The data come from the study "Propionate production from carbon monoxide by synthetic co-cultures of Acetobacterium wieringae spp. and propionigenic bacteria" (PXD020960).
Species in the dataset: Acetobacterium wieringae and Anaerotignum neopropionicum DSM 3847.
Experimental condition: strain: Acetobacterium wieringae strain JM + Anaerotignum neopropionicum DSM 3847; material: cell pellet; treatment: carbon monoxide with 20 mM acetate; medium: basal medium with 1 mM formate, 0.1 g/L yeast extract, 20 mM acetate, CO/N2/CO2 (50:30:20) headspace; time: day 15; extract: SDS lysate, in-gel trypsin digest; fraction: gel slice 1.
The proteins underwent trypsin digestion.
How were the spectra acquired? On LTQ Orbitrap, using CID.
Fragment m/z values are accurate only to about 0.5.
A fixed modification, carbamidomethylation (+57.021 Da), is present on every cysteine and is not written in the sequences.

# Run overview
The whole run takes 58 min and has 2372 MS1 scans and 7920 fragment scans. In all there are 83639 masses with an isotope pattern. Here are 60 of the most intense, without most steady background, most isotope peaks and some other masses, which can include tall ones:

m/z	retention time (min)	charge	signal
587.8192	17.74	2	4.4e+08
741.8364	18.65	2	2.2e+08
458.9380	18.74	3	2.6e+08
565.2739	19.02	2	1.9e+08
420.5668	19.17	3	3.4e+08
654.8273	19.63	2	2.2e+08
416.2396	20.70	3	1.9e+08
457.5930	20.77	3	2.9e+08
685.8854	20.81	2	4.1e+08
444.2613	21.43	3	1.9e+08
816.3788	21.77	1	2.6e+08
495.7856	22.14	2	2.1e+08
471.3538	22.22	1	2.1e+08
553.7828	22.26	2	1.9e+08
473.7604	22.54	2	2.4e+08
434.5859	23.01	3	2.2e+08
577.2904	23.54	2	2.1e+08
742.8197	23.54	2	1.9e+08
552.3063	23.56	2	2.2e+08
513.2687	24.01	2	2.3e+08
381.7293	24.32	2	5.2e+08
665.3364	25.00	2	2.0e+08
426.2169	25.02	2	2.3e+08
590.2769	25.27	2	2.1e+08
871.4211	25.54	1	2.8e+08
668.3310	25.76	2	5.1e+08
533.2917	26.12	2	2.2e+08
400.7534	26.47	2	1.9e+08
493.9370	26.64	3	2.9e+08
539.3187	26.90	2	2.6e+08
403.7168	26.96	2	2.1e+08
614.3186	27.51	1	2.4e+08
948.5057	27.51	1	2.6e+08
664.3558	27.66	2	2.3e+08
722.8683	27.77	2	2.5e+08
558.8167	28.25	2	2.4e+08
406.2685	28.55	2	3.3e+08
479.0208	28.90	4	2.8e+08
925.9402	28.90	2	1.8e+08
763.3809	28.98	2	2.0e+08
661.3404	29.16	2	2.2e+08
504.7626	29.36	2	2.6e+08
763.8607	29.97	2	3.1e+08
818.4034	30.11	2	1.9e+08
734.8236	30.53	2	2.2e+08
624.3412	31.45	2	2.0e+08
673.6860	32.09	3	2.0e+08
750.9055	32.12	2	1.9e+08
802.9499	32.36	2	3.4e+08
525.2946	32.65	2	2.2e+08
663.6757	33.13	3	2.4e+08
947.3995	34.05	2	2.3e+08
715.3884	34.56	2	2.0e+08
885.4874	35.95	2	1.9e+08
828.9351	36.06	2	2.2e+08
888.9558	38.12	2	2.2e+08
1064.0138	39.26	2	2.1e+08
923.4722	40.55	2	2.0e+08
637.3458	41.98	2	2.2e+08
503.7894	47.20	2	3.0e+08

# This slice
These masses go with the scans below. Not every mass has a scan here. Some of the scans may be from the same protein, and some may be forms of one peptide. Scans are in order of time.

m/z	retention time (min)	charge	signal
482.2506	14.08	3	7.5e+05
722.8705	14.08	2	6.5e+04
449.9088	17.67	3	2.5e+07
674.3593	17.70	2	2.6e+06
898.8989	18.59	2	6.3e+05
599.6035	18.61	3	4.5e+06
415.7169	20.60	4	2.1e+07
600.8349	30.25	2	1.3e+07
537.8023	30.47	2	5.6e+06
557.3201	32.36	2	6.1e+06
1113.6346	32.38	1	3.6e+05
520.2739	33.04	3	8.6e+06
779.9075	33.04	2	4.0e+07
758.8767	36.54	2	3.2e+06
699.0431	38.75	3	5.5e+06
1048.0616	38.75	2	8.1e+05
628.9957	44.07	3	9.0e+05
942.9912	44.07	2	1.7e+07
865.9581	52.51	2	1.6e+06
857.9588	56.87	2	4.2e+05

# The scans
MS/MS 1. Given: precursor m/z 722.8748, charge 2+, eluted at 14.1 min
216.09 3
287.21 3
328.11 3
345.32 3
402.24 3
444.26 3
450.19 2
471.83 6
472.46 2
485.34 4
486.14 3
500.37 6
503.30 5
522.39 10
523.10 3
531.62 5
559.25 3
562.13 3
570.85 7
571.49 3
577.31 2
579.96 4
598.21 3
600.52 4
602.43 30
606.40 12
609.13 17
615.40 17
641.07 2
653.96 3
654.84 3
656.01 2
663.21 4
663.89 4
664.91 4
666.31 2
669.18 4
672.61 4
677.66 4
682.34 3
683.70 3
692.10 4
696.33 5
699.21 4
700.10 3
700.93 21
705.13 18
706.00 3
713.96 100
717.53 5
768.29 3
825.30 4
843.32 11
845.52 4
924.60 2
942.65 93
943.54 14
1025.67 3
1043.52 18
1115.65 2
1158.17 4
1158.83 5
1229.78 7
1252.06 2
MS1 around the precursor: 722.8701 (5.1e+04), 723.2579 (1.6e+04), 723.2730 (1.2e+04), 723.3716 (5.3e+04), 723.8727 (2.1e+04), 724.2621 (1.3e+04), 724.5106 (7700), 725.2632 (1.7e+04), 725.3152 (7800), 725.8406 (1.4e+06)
Proposed peptide: TNADTPKDASVAVR (prob. 0.99)
Peaks accounted for:
216.09 3 unassigned
287.21 3 b3
328.11 3 unassigned
345.32 3 y3
402.24 3 b4
444.26 3 y4
450.19 2 unassigned
471.83 6 y9^2
472.46 2 unassigned
485.34 4 b5-H2O
486.14 3 unassigned
500.37 6 unassigned
503.30 5 b5
522.39 10 y10^2
523.10 3 unassigned
531.62 5 unassigned
559.25 3 unassigned
562.13 3 unassigned
570.85 7 unassigned
571.49 3 unassigned
577.31 2 unassigned
579.96 4 y11^2
598.21 3 unassigned
600.52 4 unassigned
602.43 30 y6
606.40 12 y12-H2O^2
609.13 17 unassigned
615.40 17 y12^2
641.07 2 unassigned
653.96 3 unassigned
654.84 3 unassigned
656.01 2 unassigned
663.21 4 unassigned
663.89 4 unassigned
664.91 4 unassigned
666.31 2 unassigned
669.18 4 unassigned
672.61 4 unassigned
677.66 4 unassigned
682.34 3 unassigned
683.70 3 unassigned
692.10 4 unassigned
696.33 5 unassigned
699.21 4 unassigned
700.10 3 unassigned
700.93 21 unassigned
705.13 18 unassigned
706.00 3 unassigned
713.96 100 p-H2O^2
717.53 5 y7
768.29 3 unassigned
825.30 4 unassigned
843.32 11 b8
845.52 4 y8
924.60 2 y9-H2O
942.65 93 y9
943.54 14 y9 M+1
1025.67 3 y10-H2O
1043.52 18 y10
1115.65 2 unassigned
1158.17 4 unassigned
1158.83 5 y11
1229.78 7 y12
1252.06 2 unassigned

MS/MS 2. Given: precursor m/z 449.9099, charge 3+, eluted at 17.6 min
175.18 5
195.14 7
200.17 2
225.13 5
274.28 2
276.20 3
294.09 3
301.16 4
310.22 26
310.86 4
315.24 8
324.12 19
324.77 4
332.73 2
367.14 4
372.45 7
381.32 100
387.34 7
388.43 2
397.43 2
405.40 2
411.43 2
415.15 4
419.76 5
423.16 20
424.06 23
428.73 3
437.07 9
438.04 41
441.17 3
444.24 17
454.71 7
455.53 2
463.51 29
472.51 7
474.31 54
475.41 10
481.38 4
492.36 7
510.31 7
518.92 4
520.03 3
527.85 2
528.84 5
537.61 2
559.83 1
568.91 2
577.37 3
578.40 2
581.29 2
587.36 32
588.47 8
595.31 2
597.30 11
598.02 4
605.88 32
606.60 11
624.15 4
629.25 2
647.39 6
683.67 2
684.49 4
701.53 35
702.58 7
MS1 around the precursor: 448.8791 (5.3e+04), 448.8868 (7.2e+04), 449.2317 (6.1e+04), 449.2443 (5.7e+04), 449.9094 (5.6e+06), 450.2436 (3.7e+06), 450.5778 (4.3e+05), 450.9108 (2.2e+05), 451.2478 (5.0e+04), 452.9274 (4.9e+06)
Proposed peptide: HGVESHNISLVR (prob. 0.99)
Peaks accounted for:
175.18 5 y1
195.14 7 b2
200.17 2 unassigned
225.13 5 unassigned
274.28 2 y2
276.20 3 b3-H2O
294.09 3 b3
301.16 4 unassigned
310.22 26 unassigned
310.86 4 unassigned
315.24 8 b6-H2O^2 or b9-H2O^3
324.12 19 b6^2
324.77 4 unassigned
332.73 2 unassigned
367.14 4 unassigned
372.45 7 unassigned
381.32 100 b7^2
387.34 7 y3
388.43 2 y3 M+1
397.43 2 unassigned
405.40 2 unassigned
411.43 2 unassigned
415.15 4 unassigned
419.76 5 unassigned
423.16 20 b4
424.06 23 unassigned
428.73 3 unassigned
437.07 9 unassigned
438.04 41 b8^2
441.17 3 unassigned
444.24 17 p-H2O^3
454.71 7 unassigned
455.53 2 unassigned
463.51 29 y8^2
472.51 7 unassigned
474.31 54 y4
475.41 10 y4 M+1
481.38 4 unassigned
492.36 7 unassigned
510.31 7 b5
518.92 4 unassigned
520.03 3 unassigned
527.85 2 y9^2
528.84 5 unassigned
537.61 2 unassigned
559.83 1 unassigned
568.91 2 unassigned
577.37 3 y10^2
578.40 2 unassigned
581.29 2 unassigned
587.36 32 y5
588.47 8 y5 M+1
595.31 2 unassigned
597.30 11 y11-NH3^2 or y11-H2O^2
598.02 4 unassigned
605.88 32 y11^2
606.60 11 unassigned
624.15 4 unassigned
629.25 2 unassigned
647.39 6 b6
683.67 2 unassigned
684.49 4 unassigned
701.53 35 y6
702.58 7 y6 M+1

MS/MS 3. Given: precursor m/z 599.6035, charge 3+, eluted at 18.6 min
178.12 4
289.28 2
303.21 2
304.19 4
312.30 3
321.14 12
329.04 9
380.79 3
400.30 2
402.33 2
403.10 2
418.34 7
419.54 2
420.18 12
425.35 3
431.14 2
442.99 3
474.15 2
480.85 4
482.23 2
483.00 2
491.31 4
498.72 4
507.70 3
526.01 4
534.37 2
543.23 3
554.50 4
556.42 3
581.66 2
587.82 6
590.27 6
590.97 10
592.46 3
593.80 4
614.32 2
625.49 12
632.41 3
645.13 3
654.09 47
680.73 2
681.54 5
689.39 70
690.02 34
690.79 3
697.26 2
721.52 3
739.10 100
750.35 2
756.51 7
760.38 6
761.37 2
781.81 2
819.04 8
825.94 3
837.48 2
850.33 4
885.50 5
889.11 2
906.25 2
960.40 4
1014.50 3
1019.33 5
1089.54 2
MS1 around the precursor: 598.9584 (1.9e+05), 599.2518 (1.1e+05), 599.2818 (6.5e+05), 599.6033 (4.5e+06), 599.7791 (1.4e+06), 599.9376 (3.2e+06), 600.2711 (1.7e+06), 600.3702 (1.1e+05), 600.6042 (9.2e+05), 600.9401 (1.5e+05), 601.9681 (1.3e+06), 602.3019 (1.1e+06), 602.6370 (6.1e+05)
Proposed peptide: CCVAGCESIKVDEAAK (prob. 0.99)
Peaks accounted for:
178.12 4 unassigned
289.28 2 unassigned
303.21 2 unassigned
304.19 4 unassigned
312.30 3 unassigned
321.14 12 b2
329.04 9 unassigned
380.79 3 y7^2
400.30 2 unassigned
402.33 2 unassigned
403.10 2 unassigned
418.34 7 y4
419.54 2 y4 M+1
420.18 12 b3
425.35 3 unassigned
431.14 2 unassigned
442.99 3 unassigned
474.15 2 unassigned
480.85 4 y9^2
482.23 2 unassigned
483.00 2 unassigned
491.31 4 b4
498.72 4 unassigned
507.70 3 unassigned
526.01 4 unassigned
534.37 2 unassigned
543.23 3 unassigned
554.50 4 unassigned
556.42 3 unassigned
581.66 2 unassigned
587.82 6 unassigned
590.27 6 unassigned
590.97 10 unassigned
592.46 3 unassigned
593.80 4 unassigned
614.32 2 y6-H2O
625.49 12 y11^2
632.41 3 y6
645.13 3 unassigned
654.09 47 y12^2
680.73 2 unassigned
681.54 5 unassigned
689.39 70 y13^2
690.02 34 unassigned
690.79 3 unassigned
697.26 2 unassigned
721.52 3 unassigned
739.10 100 y14^2
750.35 2 unassigned
756.51 7 unassigned
760.38 6 y7
761.37 2 y7 M+1
781.81 2 unassigned
819.04 8 y15^2
825.94 3 b15^2
837.48 2 unassigned
850.33 4 unassigned
885.50 5 unassigned
889.11 2 unassigned
906.25 2 unassigned
960.40 4 unassigned
1014.50 3 unassigned
1019.33 5 unassigned
1089.54 2 y10

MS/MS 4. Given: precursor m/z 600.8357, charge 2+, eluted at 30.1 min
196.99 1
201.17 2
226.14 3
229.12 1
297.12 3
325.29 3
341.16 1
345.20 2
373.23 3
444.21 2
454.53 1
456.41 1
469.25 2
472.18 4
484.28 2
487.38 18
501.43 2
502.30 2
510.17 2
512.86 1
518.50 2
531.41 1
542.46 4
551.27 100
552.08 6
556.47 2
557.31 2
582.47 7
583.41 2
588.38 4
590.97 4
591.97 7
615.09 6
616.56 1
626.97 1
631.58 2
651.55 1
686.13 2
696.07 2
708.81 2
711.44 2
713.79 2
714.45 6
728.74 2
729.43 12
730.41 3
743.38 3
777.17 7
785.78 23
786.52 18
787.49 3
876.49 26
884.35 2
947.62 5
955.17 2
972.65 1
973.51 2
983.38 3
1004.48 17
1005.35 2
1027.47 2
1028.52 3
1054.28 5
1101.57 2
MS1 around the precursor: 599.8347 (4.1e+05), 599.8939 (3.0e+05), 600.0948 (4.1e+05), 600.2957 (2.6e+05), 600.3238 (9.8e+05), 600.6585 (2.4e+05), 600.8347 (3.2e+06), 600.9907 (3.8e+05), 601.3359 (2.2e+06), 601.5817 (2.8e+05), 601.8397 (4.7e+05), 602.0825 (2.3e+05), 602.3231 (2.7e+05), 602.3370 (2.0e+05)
Proposed peptide: VPGAFEIPTAAK (prob. 0.99)
Peaks accounted for:
196.99 1 unassigned
201.17 2 y2-NH3
226.14 3 a3
229.12 1 unassigned
297.12 3 a4
325.29 3 b4
341.16 1 unassigned
345.20 2 unassigned
373.23 3 y4-NH3
444.21 2 a5
454.53 1 unassigned
456.41 1 unassigned
469.25 2 y5-H2O
472.18 4 b5
484.28 2 unassigned
487.38 18 y5
501.43 2 unassigned
502.30 2 unassigned
510.17 2 unassigned
512.86 1 unassigned
518.50 2 unassigned
531.41 1 unassigned
542.46 4 unassigned
551.27 100 y11^2
552.08 6 unassigned
556.47 2 unassigned
557.31 2 unassigned
582.47 7 y6-H2O
583.41 2 unassigned
588.38 4 unassigned
590.97 4 unassigned
591.97 7 p-H2O^2
615.09 6 unassigned
616.56 1 unassigned
626.97 1 unassigned
631.58 2 unassigned
651.55 1 unassigned
686.13 2 unassigned
696.07 2 unassigned
708.81 2 unassigned
711.44 2 unassigned
713.79 2 unassigned
714.45 6 b7
728.74 2 unassigned
729.43 12 y7
730.41 3 y7 M+1
743.38 3 unassigned
777.17 7 unassigned
785.78 23 unassigned
786.52 18 unassigned
787.49 3 unassigned
876.49 26 y8
884.35 2 unassigned
947.62 5 y9
955.17 2 unassigned
972.65 1 unassigned
973.51 2 unassigned
983.38 3 b10
1004.48 17 y10
1005.35 2 y10 M+1
1027.47 2 unassigned
1028.52 3 unassigned
1054.28 5 unassigned
1101.57 2 y11

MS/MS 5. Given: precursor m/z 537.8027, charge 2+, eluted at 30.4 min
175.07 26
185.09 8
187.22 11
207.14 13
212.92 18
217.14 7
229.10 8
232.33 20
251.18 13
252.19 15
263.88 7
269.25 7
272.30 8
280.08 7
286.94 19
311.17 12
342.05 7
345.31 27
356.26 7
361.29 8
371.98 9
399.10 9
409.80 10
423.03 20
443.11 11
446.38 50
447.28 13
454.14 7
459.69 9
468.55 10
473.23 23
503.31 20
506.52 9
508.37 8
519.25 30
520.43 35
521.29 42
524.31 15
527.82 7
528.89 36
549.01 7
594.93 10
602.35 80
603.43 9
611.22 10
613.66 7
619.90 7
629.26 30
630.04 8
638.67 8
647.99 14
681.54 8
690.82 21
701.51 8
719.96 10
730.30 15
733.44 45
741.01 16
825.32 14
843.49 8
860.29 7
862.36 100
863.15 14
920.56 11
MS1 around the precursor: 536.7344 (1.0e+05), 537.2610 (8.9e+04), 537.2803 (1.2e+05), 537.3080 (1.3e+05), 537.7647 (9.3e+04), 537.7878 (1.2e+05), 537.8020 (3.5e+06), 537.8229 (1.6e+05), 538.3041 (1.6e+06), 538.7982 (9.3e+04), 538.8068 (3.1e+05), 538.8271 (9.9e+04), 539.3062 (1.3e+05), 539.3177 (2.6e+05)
Proposed peptide: LVEMGVTLGR (prob. 0.99)
Peaks accounted for:
175.07 26 y1
185.09 8 a2
187.22 11 unassigned
207.14 13 unassigned
212.92 18 unassigned
217.14 7 unassigned
229.10 8 unassigned
232.33 20 y2
251.18 13 unassigned
252.19 15 unassigned
263.88 7 unassigned
269.25 7 unassigned
272.30 8 unassigned
280.08 7 unassigned
286.94 19 unassigned
311.17 12 unassigned
342.05 7 b3
345.31 27 y3
356.26 7 unassigned
361.29 8 unassigned
371.98 9 unassigned
399.10 9 unassigned
409.80 10 unassigned
423.03 20 unassigned
443.11 11 unassigned
446.38 50 y4
447.28 13 y4 M+1
454.14 7 unassigned
459.69 9 unassigned
468.55 10 unassigned
473.23 23 b4
503.31 20 unassigned
506.52 9 unassigned
508.37 8 unassigned
519.25 30 unassigned
520.43 35 unassigned
521.29 42 unassigned
524.31 15 unassigned
527.82 7 unassigned
528.89 36 p-H2O^2
549.01 7 unassigned
594.93 10 unassigned
602.35 80 y6
603.43 9 y6 M+1
611.22 10 b6-H2O
613.66 7 unassigned
619.90 7 unassigned
629.26 30 b6
630.04 8 unassigned
638.67 8 unassigned
647.99 14 unassigned
681.54 8 unassigned
690.82 21 unassigned
701.51 8 unassigned
719.96 10 unassigned
730.30 15 b7
733.44 45 y7
741.01 16 unassigned
825.32 14 unassigned
843.49 8 b8
860.29 7 unassigned
862.36 100 y8
863.15 14 unassigned
920.56 11 unassigned

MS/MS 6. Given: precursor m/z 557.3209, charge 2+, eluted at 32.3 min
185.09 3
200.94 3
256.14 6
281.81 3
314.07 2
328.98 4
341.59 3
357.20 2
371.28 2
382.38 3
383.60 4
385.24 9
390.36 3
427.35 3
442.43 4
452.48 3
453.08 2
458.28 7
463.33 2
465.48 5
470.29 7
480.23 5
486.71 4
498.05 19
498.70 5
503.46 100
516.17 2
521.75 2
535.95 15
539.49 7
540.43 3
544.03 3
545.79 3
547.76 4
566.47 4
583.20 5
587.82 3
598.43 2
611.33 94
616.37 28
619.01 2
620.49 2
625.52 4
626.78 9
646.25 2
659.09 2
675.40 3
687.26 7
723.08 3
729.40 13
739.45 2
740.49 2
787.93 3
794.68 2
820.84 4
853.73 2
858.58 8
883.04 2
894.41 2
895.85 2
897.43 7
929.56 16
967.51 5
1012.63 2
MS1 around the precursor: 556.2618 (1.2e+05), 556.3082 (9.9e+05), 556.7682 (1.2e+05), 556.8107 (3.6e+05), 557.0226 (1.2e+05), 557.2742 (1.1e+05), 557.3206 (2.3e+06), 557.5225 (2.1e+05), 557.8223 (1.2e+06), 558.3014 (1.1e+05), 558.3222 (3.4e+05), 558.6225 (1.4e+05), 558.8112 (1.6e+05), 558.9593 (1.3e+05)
Proposed peptide: ALAEILPMQK (prob. 0.99)
Peaks accounted for:
185.09 3 b2
200.94 3 unassigned
256.14 6 b3
281.81 3 unassigned
314.07 2 unassigned
328.98 4 unassigned
341.59 3 unassigned
357.20 2 unassigned
371.28 2 unassigned
382.38 3 unassigned
383.60 4 unassigned
385.24 9 b4
390.36 3 unassigned
427.35 3 unassigned
442.43 4 unassigned
452.48 3 unassigned
453.08 2 unassigned
458.28 7 unassigned
463.33 2 unassigned
465.48 5 unassigned
470.29 7 unassigned
480.23 5 b5-H2O
486.71 4 unassigned
498.05 19 b5
498.70 5 unassigned
503.46 100 y4
516.17 2 unassigned
521.75 2 unassigned
535.95 15 unassigned
539.49 7 unassigned
540.43 3 unassigned
544.03 3 unassigned
545.79 3 unassigned
547.76 4 unassigned
566.47 4 unassigned
583.20 5 unassigned
587.82 3 unassigned
598.43 2 unassigned
611.33 94 b6
616.37 28 y5
619.01 2 unassigned
620.49 2 unassigned
625.52 4 unassigned
626.78 9 unassigned
646.25 2 unassigned
659.09 2 unassigned
675.40 3 unassigned
687.26 7 unassigned
723.08 3 unassigned
729.40 13 y6
739.45 2 unassigned
740.49 2 unassigned
787.93 3 unassigned
794.68 2 unassigned
820.84 4 unassigned
853.73 2 unassigned
858.58 8 y7
883.04 2 unassigned
894.41 2 unassigned
895.85 2 unassigned
897.43 7 unassigned
929.56 16 y8
967.51 5 b9
1012.63 2 unassigned

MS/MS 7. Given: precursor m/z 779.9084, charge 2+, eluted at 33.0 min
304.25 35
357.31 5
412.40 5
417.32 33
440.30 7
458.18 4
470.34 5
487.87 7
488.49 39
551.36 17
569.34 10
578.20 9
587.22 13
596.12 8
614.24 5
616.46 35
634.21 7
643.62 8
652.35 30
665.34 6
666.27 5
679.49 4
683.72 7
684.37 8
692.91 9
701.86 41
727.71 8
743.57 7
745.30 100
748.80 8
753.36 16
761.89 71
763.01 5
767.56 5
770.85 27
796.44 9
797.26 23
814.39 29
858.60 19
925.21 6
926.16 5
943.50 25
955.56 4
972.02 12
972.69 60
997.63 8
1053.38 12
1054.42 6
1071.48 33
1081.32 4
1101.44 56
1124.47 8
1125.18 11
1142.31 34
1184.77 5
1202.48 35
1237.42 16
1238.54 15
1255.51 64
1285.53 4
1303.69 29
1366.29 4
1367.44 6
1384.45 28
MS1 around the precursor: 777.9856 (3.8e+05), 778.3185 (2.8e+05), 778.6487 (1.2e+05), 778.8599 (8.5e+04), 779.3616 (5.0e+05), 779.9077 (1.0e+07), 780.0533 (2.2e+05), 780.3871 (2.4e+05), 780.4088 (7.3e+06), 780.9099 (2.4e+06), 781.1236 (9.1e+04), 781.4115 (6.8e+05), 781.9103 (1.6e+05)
Proposed peptide: GVVTTENIEQAIER (prob. 0.99)
Peaks accounted for:
304.25 35 y2
357.31 5 b4
412.40 5 unassigned
417.32 33 y3
440.30 7 b5-H2O
458.18 4 b5
470.34 5 y4-H2O
487.87 7 unassigned
488.49 39 y4
551.36 17 y9^2
569.34 10 b6-H2O
578.20 9 unassigned
587.22 13 b6
596.12 8 unassigned
614.24 5 unassigned
616.46 35 y5
634.21 7 unassigned
643.62 8 unassigned
652.35 30 y11^2
665.34 6 unassigned
666.27 5 unassigned
679.49 4 unassigned
683.72 7 unassigned
684.37 8 b7-NH3
692.91 9 unassigned
701.86 41 y12^2
727.71 8 unassigned
743.57 7 unassigned
745.30 100 y6
748.80 8 unassigned
753.36 16 unassigned
761.89 71 unassigned
763.01 5 unassigned
767.56 5 unassigned
770.85 27 p-H2O^2
796.44 9 b8-H2O
797.26 23 b8-NH3
814.39 29 b8
858.60 19 y7
925.21 6 unassigned
926.16 5 unassigned
943.50 25 b9
955.56 4 y8-NH3
972.02 12 unassigned
972.69 60 y8
997.63 8 unassigned
1053.38 12 b10-H2O
1054.42 6 unassigned
1071.48 33 b10
1081.32 4 unassigned
1101.44 56 y9
1124.47 8 b11-H2O
1125.18 11 unassigned
1142.31 34 b11
1184.77 5 y10-H2O
1202.48 35 y10
1237.42 16 unassigned
1238.54 15 unassigned
1255.51 64 b12
1285.53 4 y11-H2O
1303.69 29 y11
1366.29 4 unassigned
1367.44 6 unassigned
1384.45 28 unassigned

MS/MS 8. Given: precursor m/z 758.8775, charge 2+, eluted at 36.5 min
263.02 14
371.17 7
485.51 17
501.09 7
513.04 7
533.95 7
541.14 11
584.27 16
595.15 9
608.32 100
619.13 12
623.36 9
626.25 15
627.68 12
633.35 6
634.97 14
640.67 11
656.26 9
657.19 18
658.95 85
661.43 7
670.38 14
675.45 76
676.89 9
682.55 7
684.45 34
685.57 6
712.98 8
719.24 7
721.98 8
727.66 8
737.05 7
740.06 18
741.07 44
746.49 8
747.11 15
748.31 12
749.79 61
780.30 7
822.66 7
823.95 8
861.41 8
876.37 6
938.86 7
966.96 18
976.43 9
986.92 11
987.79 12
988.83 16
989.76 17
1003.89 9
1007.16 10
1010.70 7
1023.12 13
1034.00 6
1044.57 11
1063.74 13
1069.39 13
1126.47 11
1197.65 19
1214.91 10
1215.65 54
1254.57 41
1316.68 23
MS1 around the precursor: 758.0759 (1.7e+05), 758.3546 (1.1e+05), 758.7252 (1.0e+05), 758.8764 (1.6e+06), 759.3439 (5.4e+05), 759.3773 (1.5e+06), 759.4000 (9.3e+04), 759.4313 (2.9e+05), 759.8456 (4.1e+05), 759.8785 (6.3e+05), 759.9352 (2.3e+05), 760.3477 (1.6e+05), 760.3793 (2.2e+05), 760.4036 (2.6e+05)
Proposed peptide: TVTPELSGHFGQIM (prob. 0.99)
Peaks accounted for:
263.02 14 y2
371.17 7 a4
485.51 17 unassigned
501.09 7 unassigned
513.04 7 unassigned
533.95 7 unassigned
541.14 11 unassigned
584.27 16 unassigned
595.15 9 y5
608.32 100 y11^2
619.13 12 unassigned
623.36 9 b6-H2O
626.25 15 unassigned
627.68 12 unassigned
633.35 6 unassigned
634.97 14 unassigned
640.67 11 unassigned
656.26 9 unassigned
657.19 18 unassigned
658.95 85 y12^2
661.43 7 unassigned
670.38 14 unassigned
675.45 76 unassigned
676.89 9 unassigned
682.55 7 unassigned
684.45 34 b13^2
685.57 6 unassigned
712.98 8 unassigned
719.24 7 unassigned
721.98 8 unassigned
727.66 8 unassigned
737.05 7 unassigned
740.06 18 unassigned
741.07 44 unassigned
746.49 8 unassigned
747.11 15 unassigned
748.31 12 unassigned
749.79 61 p-H2O^2
780.30 7 unassigned
822.66 7 unassigned
823.95 8 unassigned
861.41 8 unassigned
876.37 6 y8
938.86 7 unassigned
966.96 18 unassigned
976.43 9 unassigned
986.92 11 unassigned
987.79 12 unassigned
988.83 16 unassigned
989.76 17 unassigned
1003.89 9 unassigned
1007.16 10 unassigned
1010.70 7 unassigned
1023.12 13 unassigned
1034.00 6 unassigned
1044.57 11 unassigned
1063.74 13 unassigned
1069.39 13 b10
1126.47 11 b11
1197.65 19 y11-H2O
1214.91 10 unassigned
1215.65 54 y11
1254.57 41 b12
1316.68 23 y12

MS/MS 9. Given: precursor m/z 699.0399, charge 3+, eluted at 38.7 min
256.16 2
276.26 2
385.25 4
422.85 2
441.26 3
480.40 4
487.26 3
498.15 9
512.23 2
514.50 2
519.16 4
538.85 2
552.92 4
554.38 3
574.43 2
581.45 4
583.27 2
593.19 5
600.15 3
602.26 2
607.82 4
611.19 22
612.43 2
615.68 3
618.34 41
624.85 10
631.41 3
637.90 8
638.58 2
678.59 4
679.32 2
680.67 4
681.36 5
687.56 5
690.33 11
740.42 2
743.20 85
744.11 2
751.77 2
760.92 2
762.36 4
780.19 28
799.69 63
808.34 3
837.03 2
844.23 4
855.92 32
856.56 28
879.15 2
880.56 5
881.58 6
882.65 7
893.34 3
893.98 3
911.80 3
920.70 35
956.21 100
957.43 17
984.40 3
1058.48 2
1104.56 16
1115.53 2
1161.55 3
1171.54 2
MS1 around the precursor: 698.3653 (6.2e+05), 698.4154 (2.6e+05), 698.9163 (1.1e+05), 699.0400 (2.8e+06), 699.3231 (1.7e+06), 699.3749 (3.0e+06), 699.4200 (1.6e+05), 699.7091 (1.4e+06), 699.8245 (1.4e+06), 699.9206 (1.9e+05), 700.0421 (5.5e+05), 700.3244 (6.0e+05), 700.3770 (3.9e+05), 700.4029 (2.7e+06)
Compared with scan 6, this peptide measures about 981.47 Da heavier. Shared peaks include scan 6's b4, b5 and b6.
Proposed peptide: ALAEILPM[+15.9949]QKEDFIGIYK (prob. 0.99)
Peaks accounted for:
256.16 2 unassigned
276.26 2 unassigned
385.25 4 b4
422.85 2 unassigned
441.26 3 unassigned
480.40 4 unassigned
487.26 3 unassigned
498.15 9 b5
512.23 2 unassigned
514.50 2 unassigned
519.16 4 unassigned
538.85 2 unassigned
552.92 4 unassigned
554.38 3 unassigned
574.43 2 unassigned
581.45 4 unassigned
583.27 2 unassigned
593.19 5 unassigned
600.15 3 unassigned
602.26 2 unassigned
607.82 4 unassigned
611.19 22 b6
612.43 2 unassigned
615.68 3 unassigned
618.34 41 unassigned
624.85 10 unassigned
631.41 3 unassigned
637.90 8 unassigned
638.58 2 unassigned
678.59 4 unassigned
679.32 2 unassigned
680.67 4 unassigned
681.36 5 unassigned
687.56 5 unassigned
690.33 11 b7-H2O
740.42 2 y6
743.20 85 y12^2
744.11 2 unassigned
751.77 2 unassigned
760.92 2 unassigned
762.36 4 unassigned
780.19 28 unassigned
799.69 63 y13^2
808.34 3 b14^2
837.03 2 b15^2
844.23 4 unassigned
855.92 32 y14^2
856.56 28 unassigned
879.15 2 unassigned
880.56 5 unassigned
881.58 6 unassigned
882.65 7 unassigned
893.34 3 b16^2
893.98 3 unassigned
911.80 3 unassigned
920.70 35 y15^2
956.21 100 y16^2
957.43 17 unassigned
984.40 3 y8
1058.48 2 unassigned
1104.56 16 unassigned
1115.53 2 unassigned
1161.55 3 unassigned
1171.54 2 unassigned

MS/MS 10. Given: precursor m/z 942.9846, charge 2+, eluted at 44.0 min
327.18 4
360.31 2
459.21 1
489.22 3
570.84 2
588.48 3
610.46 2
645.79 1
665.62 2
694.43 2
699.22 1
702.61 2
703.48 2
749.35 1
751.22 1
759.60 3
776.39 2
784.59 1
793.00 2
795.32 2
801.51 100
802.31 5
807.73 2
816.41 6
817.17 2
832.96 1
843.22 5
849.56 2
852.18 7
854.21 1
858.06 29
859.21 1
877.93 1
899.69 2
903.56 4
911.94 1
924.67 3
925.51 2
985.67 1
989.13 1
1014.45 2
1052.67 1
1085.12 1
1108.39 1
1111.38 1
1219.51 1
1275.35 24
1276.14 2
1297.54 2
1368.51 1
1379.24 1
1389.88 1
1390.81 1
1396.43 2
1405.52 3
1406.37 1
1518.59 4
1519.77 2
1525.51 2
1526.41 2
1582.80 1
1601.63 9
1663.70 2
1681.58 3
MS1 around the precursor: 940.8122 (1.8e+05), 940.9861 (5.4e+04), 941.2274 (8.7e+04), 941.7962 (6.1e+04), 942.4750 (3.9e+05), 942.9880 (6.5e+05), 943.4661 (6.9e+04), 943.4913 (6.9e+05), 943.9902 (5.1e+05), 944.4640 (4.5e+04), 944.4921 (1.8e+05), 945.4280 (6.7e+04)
Proposed peptide: GILPNDPFQSIDVEGVGK (prob. 0.99)
Peaks accounted for:
327.18 4 unassigned
360.31 2 unassigned
459.21 1 unassigned
489.22 3 y5
570.84 2 unassigned
588.48 3 y6
610.46 2 b6
645.79 1 unassigned
665.62 2 unassigned
694.43 2 unassigned
699.22 1 unassigned
702.61 2 unassigned
703.48 2 unassigned
749.35 1 unassigned
751.22 1 unassigned
759.60 3 unassigned
776.39 2 unassigned
784.59 1 unassigned
793.00 2 unassigned
795.32 2 unassigned
801.51 100 y15^2
802.31 5 unassigned
807.73 2 unassigned
816.41 6 y8
817.17 2 unassigned
832.96 1 unassigned
843.22 5 unassigned
849.56 2 unassigned
852.18 7 unassigned
854.21 1 unassigned
858.06 29 y16^2
859.21 1 unassigned
877.93 1 unassigned
899.69 2 unassigned
903.56 4 y9
911.94 1 unassigned
924.67 3 unassigned
925.51 2 unassigned
985.67 1 unassigned
989.13 1 unassigned
1014.45 2 y10-NH3
1052.67 1 unassigned
1085.12 1 unassigned
1108.39 1 unassigned
1111.38 1 unassigned
1219.51 1 unassigned
1275.35 24 y12
1276.14 2 unassigned
1297.54 2 b12
1368.51 1 unassigned
1379.24 1 unassigned
1389.88 1 unassigned
1390.81 1 unassigned
1396.43 2 unassigned
1405.52 3 unassigned
1406.37 1 unassigned
1518.59 4 unassigned
1519.77 2 unassigned
1525.51 2 b14
1526.41 2 b14 M+1
1582.80 1 unassigned
1601.63 9 y15
1663.70 2 b16-H2O
1681.58 3 b16

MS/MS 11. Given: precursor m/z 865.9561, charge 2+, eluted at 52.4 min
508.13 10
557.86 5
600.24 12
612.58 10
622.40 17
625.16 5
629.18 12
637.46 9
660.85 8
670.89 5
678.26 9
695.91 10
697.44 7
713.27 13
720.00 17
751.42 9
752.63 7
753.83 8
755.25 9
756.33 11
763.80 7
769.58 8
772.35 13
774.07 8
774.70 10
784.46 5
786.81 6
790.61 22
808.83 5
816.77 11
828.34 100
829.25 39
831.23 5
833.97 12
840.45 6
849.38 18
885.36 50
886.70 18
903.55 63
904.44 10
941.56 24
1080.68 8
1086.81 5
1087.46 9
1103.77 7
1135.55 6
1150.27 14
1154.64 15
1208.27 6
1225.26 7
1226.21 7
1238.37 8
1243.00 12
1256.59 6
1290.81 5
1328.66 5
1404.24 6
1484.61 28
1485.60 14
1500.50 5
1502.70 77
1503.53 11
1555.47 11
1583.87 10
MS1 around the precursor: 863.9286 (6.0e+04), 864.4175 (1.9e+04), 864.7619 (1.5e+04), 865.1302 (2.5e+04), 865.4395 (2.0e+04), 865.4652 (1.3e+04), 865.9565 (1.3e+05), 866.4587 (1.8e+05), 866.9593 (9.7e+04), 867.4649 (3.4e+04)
Proposed peptide: EKDGFNVIPEIM[+15.9949]IPL (prob. 0.85); or something unlisted (prob. 0.15)
Peaks accounted for:
508.13 10 unassigned
557.86 5 unassigned
600.24 12 unassigned
612.58 10 unassigned
622.40 17 unassigned
625.16 5 unassigned
629.18 12 unassigned
637.46 9 unassigned
660.85 8 unassigned
670.89 5 unassigned
678.26 9 unassigned
695.91 10 unassigned
697.44 7 unassigned
713.27 13 unassigned
720.00 17 unassigned
751.42 9 unassigned
752.63 7 unassigned
753.83 8 unassigned
755.25 9 unassigned
756.33 11 unassigned
763.80 7 unassigned
769.58 8 unassigned
772.35 13 b7-H2O
774.07 8 unassigned
774.70 10 unassigned
784.46 5 unassigned
786.81 6 unassigned
790.61 22 b7
808.83 5 unassigned
816.77 11 unassigned
828.34 100 y7
829.25 39 y7 M+1
831.23 5 unassigned
833.97 12 unassigned
840.45 6 unassigned
849.38 18 unassigned
885.36 50 b8-H2O
886.70 18 unassigned
903.55 63 b8
904.44 10 b8 M+1
941.56 24 y8
1080.68 8 unassigned
1086.81 5 unassigned
1087.46 9 unassigned
1103.77 7 unassigned
1135.55 6 unassigned
1150.27 14 unassigned
1154.64 15 y10
1208.27 6 unassigned
1225.26 7 unassigned
1226.21 7 unassigned
1238.37 8 unassigned
1243.00 12 unassigned
1256.59 6 unassigned
1290.81 5 unassigned
1328.66 5 unassigned
1404.24 6 unassigned
1484.61 28 unassigned
1485.60 14 unassigned
1500.50 5 unassigned
1502.70 77 b13
1503.53 11 b13 M+1
1555.47 11 unassigned
1583.87 10 y14-H2O

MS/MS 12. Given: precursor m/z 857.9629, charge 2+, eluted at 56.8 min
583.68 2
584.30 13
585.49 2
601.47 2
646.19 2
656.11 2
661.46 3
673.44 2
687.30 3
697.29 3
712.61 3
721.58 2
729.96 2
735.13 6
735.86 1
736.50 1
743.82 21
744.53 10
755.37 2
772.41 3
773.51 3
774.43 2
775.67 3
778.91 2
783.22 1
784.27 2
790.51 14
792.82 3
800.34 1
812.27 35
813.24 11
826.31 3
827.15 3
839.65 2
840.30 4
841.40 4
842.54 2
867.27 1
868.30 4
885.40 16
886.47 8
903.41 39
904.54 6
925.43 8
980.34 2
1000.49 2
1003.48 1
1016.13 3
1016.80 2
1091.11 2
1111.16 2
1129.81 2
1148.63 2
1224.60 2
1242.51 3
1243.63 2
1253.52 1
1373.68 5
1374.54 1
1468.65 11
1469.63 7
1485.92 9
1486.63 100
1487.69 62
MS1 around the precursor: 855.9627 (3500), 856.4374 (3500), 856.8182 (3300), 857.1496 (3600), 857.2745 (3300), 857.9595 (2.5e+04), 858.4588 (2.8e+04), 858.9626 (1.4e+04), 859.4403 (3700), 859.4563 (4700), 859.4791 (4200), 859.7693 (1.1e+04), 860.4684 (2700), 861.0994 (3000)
Compared with scan 11, this peptide measures about 15.99 Da lighter. The peaks in common include scan 11's b7 and b8. Shifted by that mass: scan 11's b13 to 1486.63, y7 to 812.27, y8 to 925.43.
Proposed peptide: EKDGFNVIPEIMIPL (prob. 0.99)
Peaks accounted for:
583.68 2 unassigned
584.30 13 unassigned
585.49 2 unassigned
601.47 2 unassigned
646.19 2 unassigned
656.11 2 unassigned
661.46 3 unassigned
673.44 2 unassigned
687.30 3 unassigned
697.29 3 y6-H2O
712.61 3 unassigned
721.58 2 unassigned
729.96 2 unassigned
735.13 6 unassigned
735.86 1 unassigned
736.50 1 unassigned
743.82 21 b13^2
744.53 10 unassigned
755.37 2 unassigned
772.41 3 b7-H2O
773.51 3 unassigned
774.43 2 unassigned
775.67 3 unassigned
778.91 2 unassigned
783.22 1 unassigned
784.27 2 unassigned
790.51 14 b7
792.82 3 unassigned
800.34 1 unassigned
812.27 35 y7
813.24 11 y7 M+1
826.31 3 unassigned
827.15 3 unassigned
839.65 2 unassigned
840.30 4 unassigned
841.40 4 unassigned
842.54 2 unassigned
867.27 1 unassigned
868.30 4 unassigned
885.40 16 b8-H2O
886.47 8 unassigned
903.41 39 b8
904.54 6 b8 M+1
925.43 8 y8
980.34 2 unassigned
1000.49 2 b9
1003.48 1 unassigned
1016.13 3 unassigned
1016.80 2 unassigned
1091.11 2 unassigned
1111.16 2 unassigned
1129.81 2 unassigned
1148.63 2 unassigned
1224.60 2 b11-H2O
1242.51 3 b11
1243.63 2 b11 M+1
1253.52 1 unassigned
1373.68 5 b12
1374.54 1 b12 M+1
1468.65 11 b13-H2O
1469.63 7 unassigned
1485.92 9 unassigned
1486.63 100 b13
1487.69 62 b13 M+1

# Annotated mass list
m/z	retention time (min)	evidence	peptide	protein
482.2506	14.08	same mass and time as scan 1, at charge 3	TNADTPKDASVAVR	Pyruvate, phosphate dikinase (A0A1F2PIZ1)
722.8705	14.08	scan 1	TNADTPKDASVAVR	Pyruvate, phosphate dikinase (A0A1F2PIZ1)
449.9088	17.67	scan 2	HGVESHNISLVR	ribH
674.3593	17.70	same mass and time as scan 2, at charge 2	HGVESHNISLVR	ribH
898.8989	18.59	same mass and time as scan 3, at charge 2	CCVAGCESIKVDEAAK	Pyruvate, phosphate dikinase (A0A1F2PIZ1)
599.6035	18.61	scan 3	CCVAGCESIKVDEAAK	Pyruvate, phosphate dikinase (A0A1F2PIZ1)
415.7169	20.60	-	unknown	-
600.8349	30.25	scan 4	VPGAFEIPTAAK	ribH
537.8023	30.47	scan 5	LVEMGVTLGR	Pyruvate, phosphate dikinase (A0A1F2PIZ1)
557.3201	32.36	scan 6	ALAEILPMQK	Pyruvate, phosphate dikinase (A0A1F2PIZ1)
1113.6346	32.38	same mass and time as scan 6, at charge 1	ALAEILPMQK	Pyruvate, phosphate dikinase (A0A1F2PIZ1)
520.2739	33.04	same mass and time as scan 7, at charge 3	GVVTTENIEQAIER	ribH
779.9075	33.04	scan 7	GVVTTENIEQAIER	ribH
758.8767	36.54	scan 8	TVTPELSGHFGQIM	Pyruvate, phosphate dikinase (A0A1F2PIZ1)
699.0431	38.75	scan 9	ALAEILPM[+15.9949]QKEDFIGIYK	Pyruvate, phosphate dikinase (A0A1F2PIZ1)
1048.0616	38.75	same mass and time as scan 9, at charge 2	ALAEILPM[+15.9949]QKEDFIGIYK	Pyruvate, phosphate dikinase (A0A1F2PIZ1)
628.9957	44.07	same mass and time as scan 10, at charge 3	GILPNDPFQSIDVEGVGK	Pyruvate, phosphate dikinase (A0A1F2PIZ1)
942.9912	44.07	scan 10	GILPNDPFQSIDVEGVGK	Pyruvate, phosphate dikinase (A0A1F2PIZ1)
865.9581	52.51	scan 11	EKDGFNVIPEIM[+15.9949]IPL	Pyruvate, phosphate dikinase (A0A1F2PIZ1)
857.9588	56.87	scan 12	EKDGFNVIPEIMIPL	Pyruvate, phosphate dikinase (A0A1F2PIZ1)

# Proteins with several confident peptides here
- Scans 1, 3, 5, 6, 8, 9, 10, 11 and 12: 8 peptides of Pyruvate, phosphate dikinase (ppdK_1, A0A1F2PIZ1, Acetobacterium wieringae). These scans cover residues 466-481, 512-525, 538-551, 590-607, 693-707 and 793-820 of its 881 residues.
- Scans 2, 4 and 7: 3 peptides of 6,7-dimethyl-8-ribityllumazine synthase (ribH, A0A136WC17, Anaerotignum neopropionicum). These scans cover residues 41-64 and 114-127 of its 158 residues.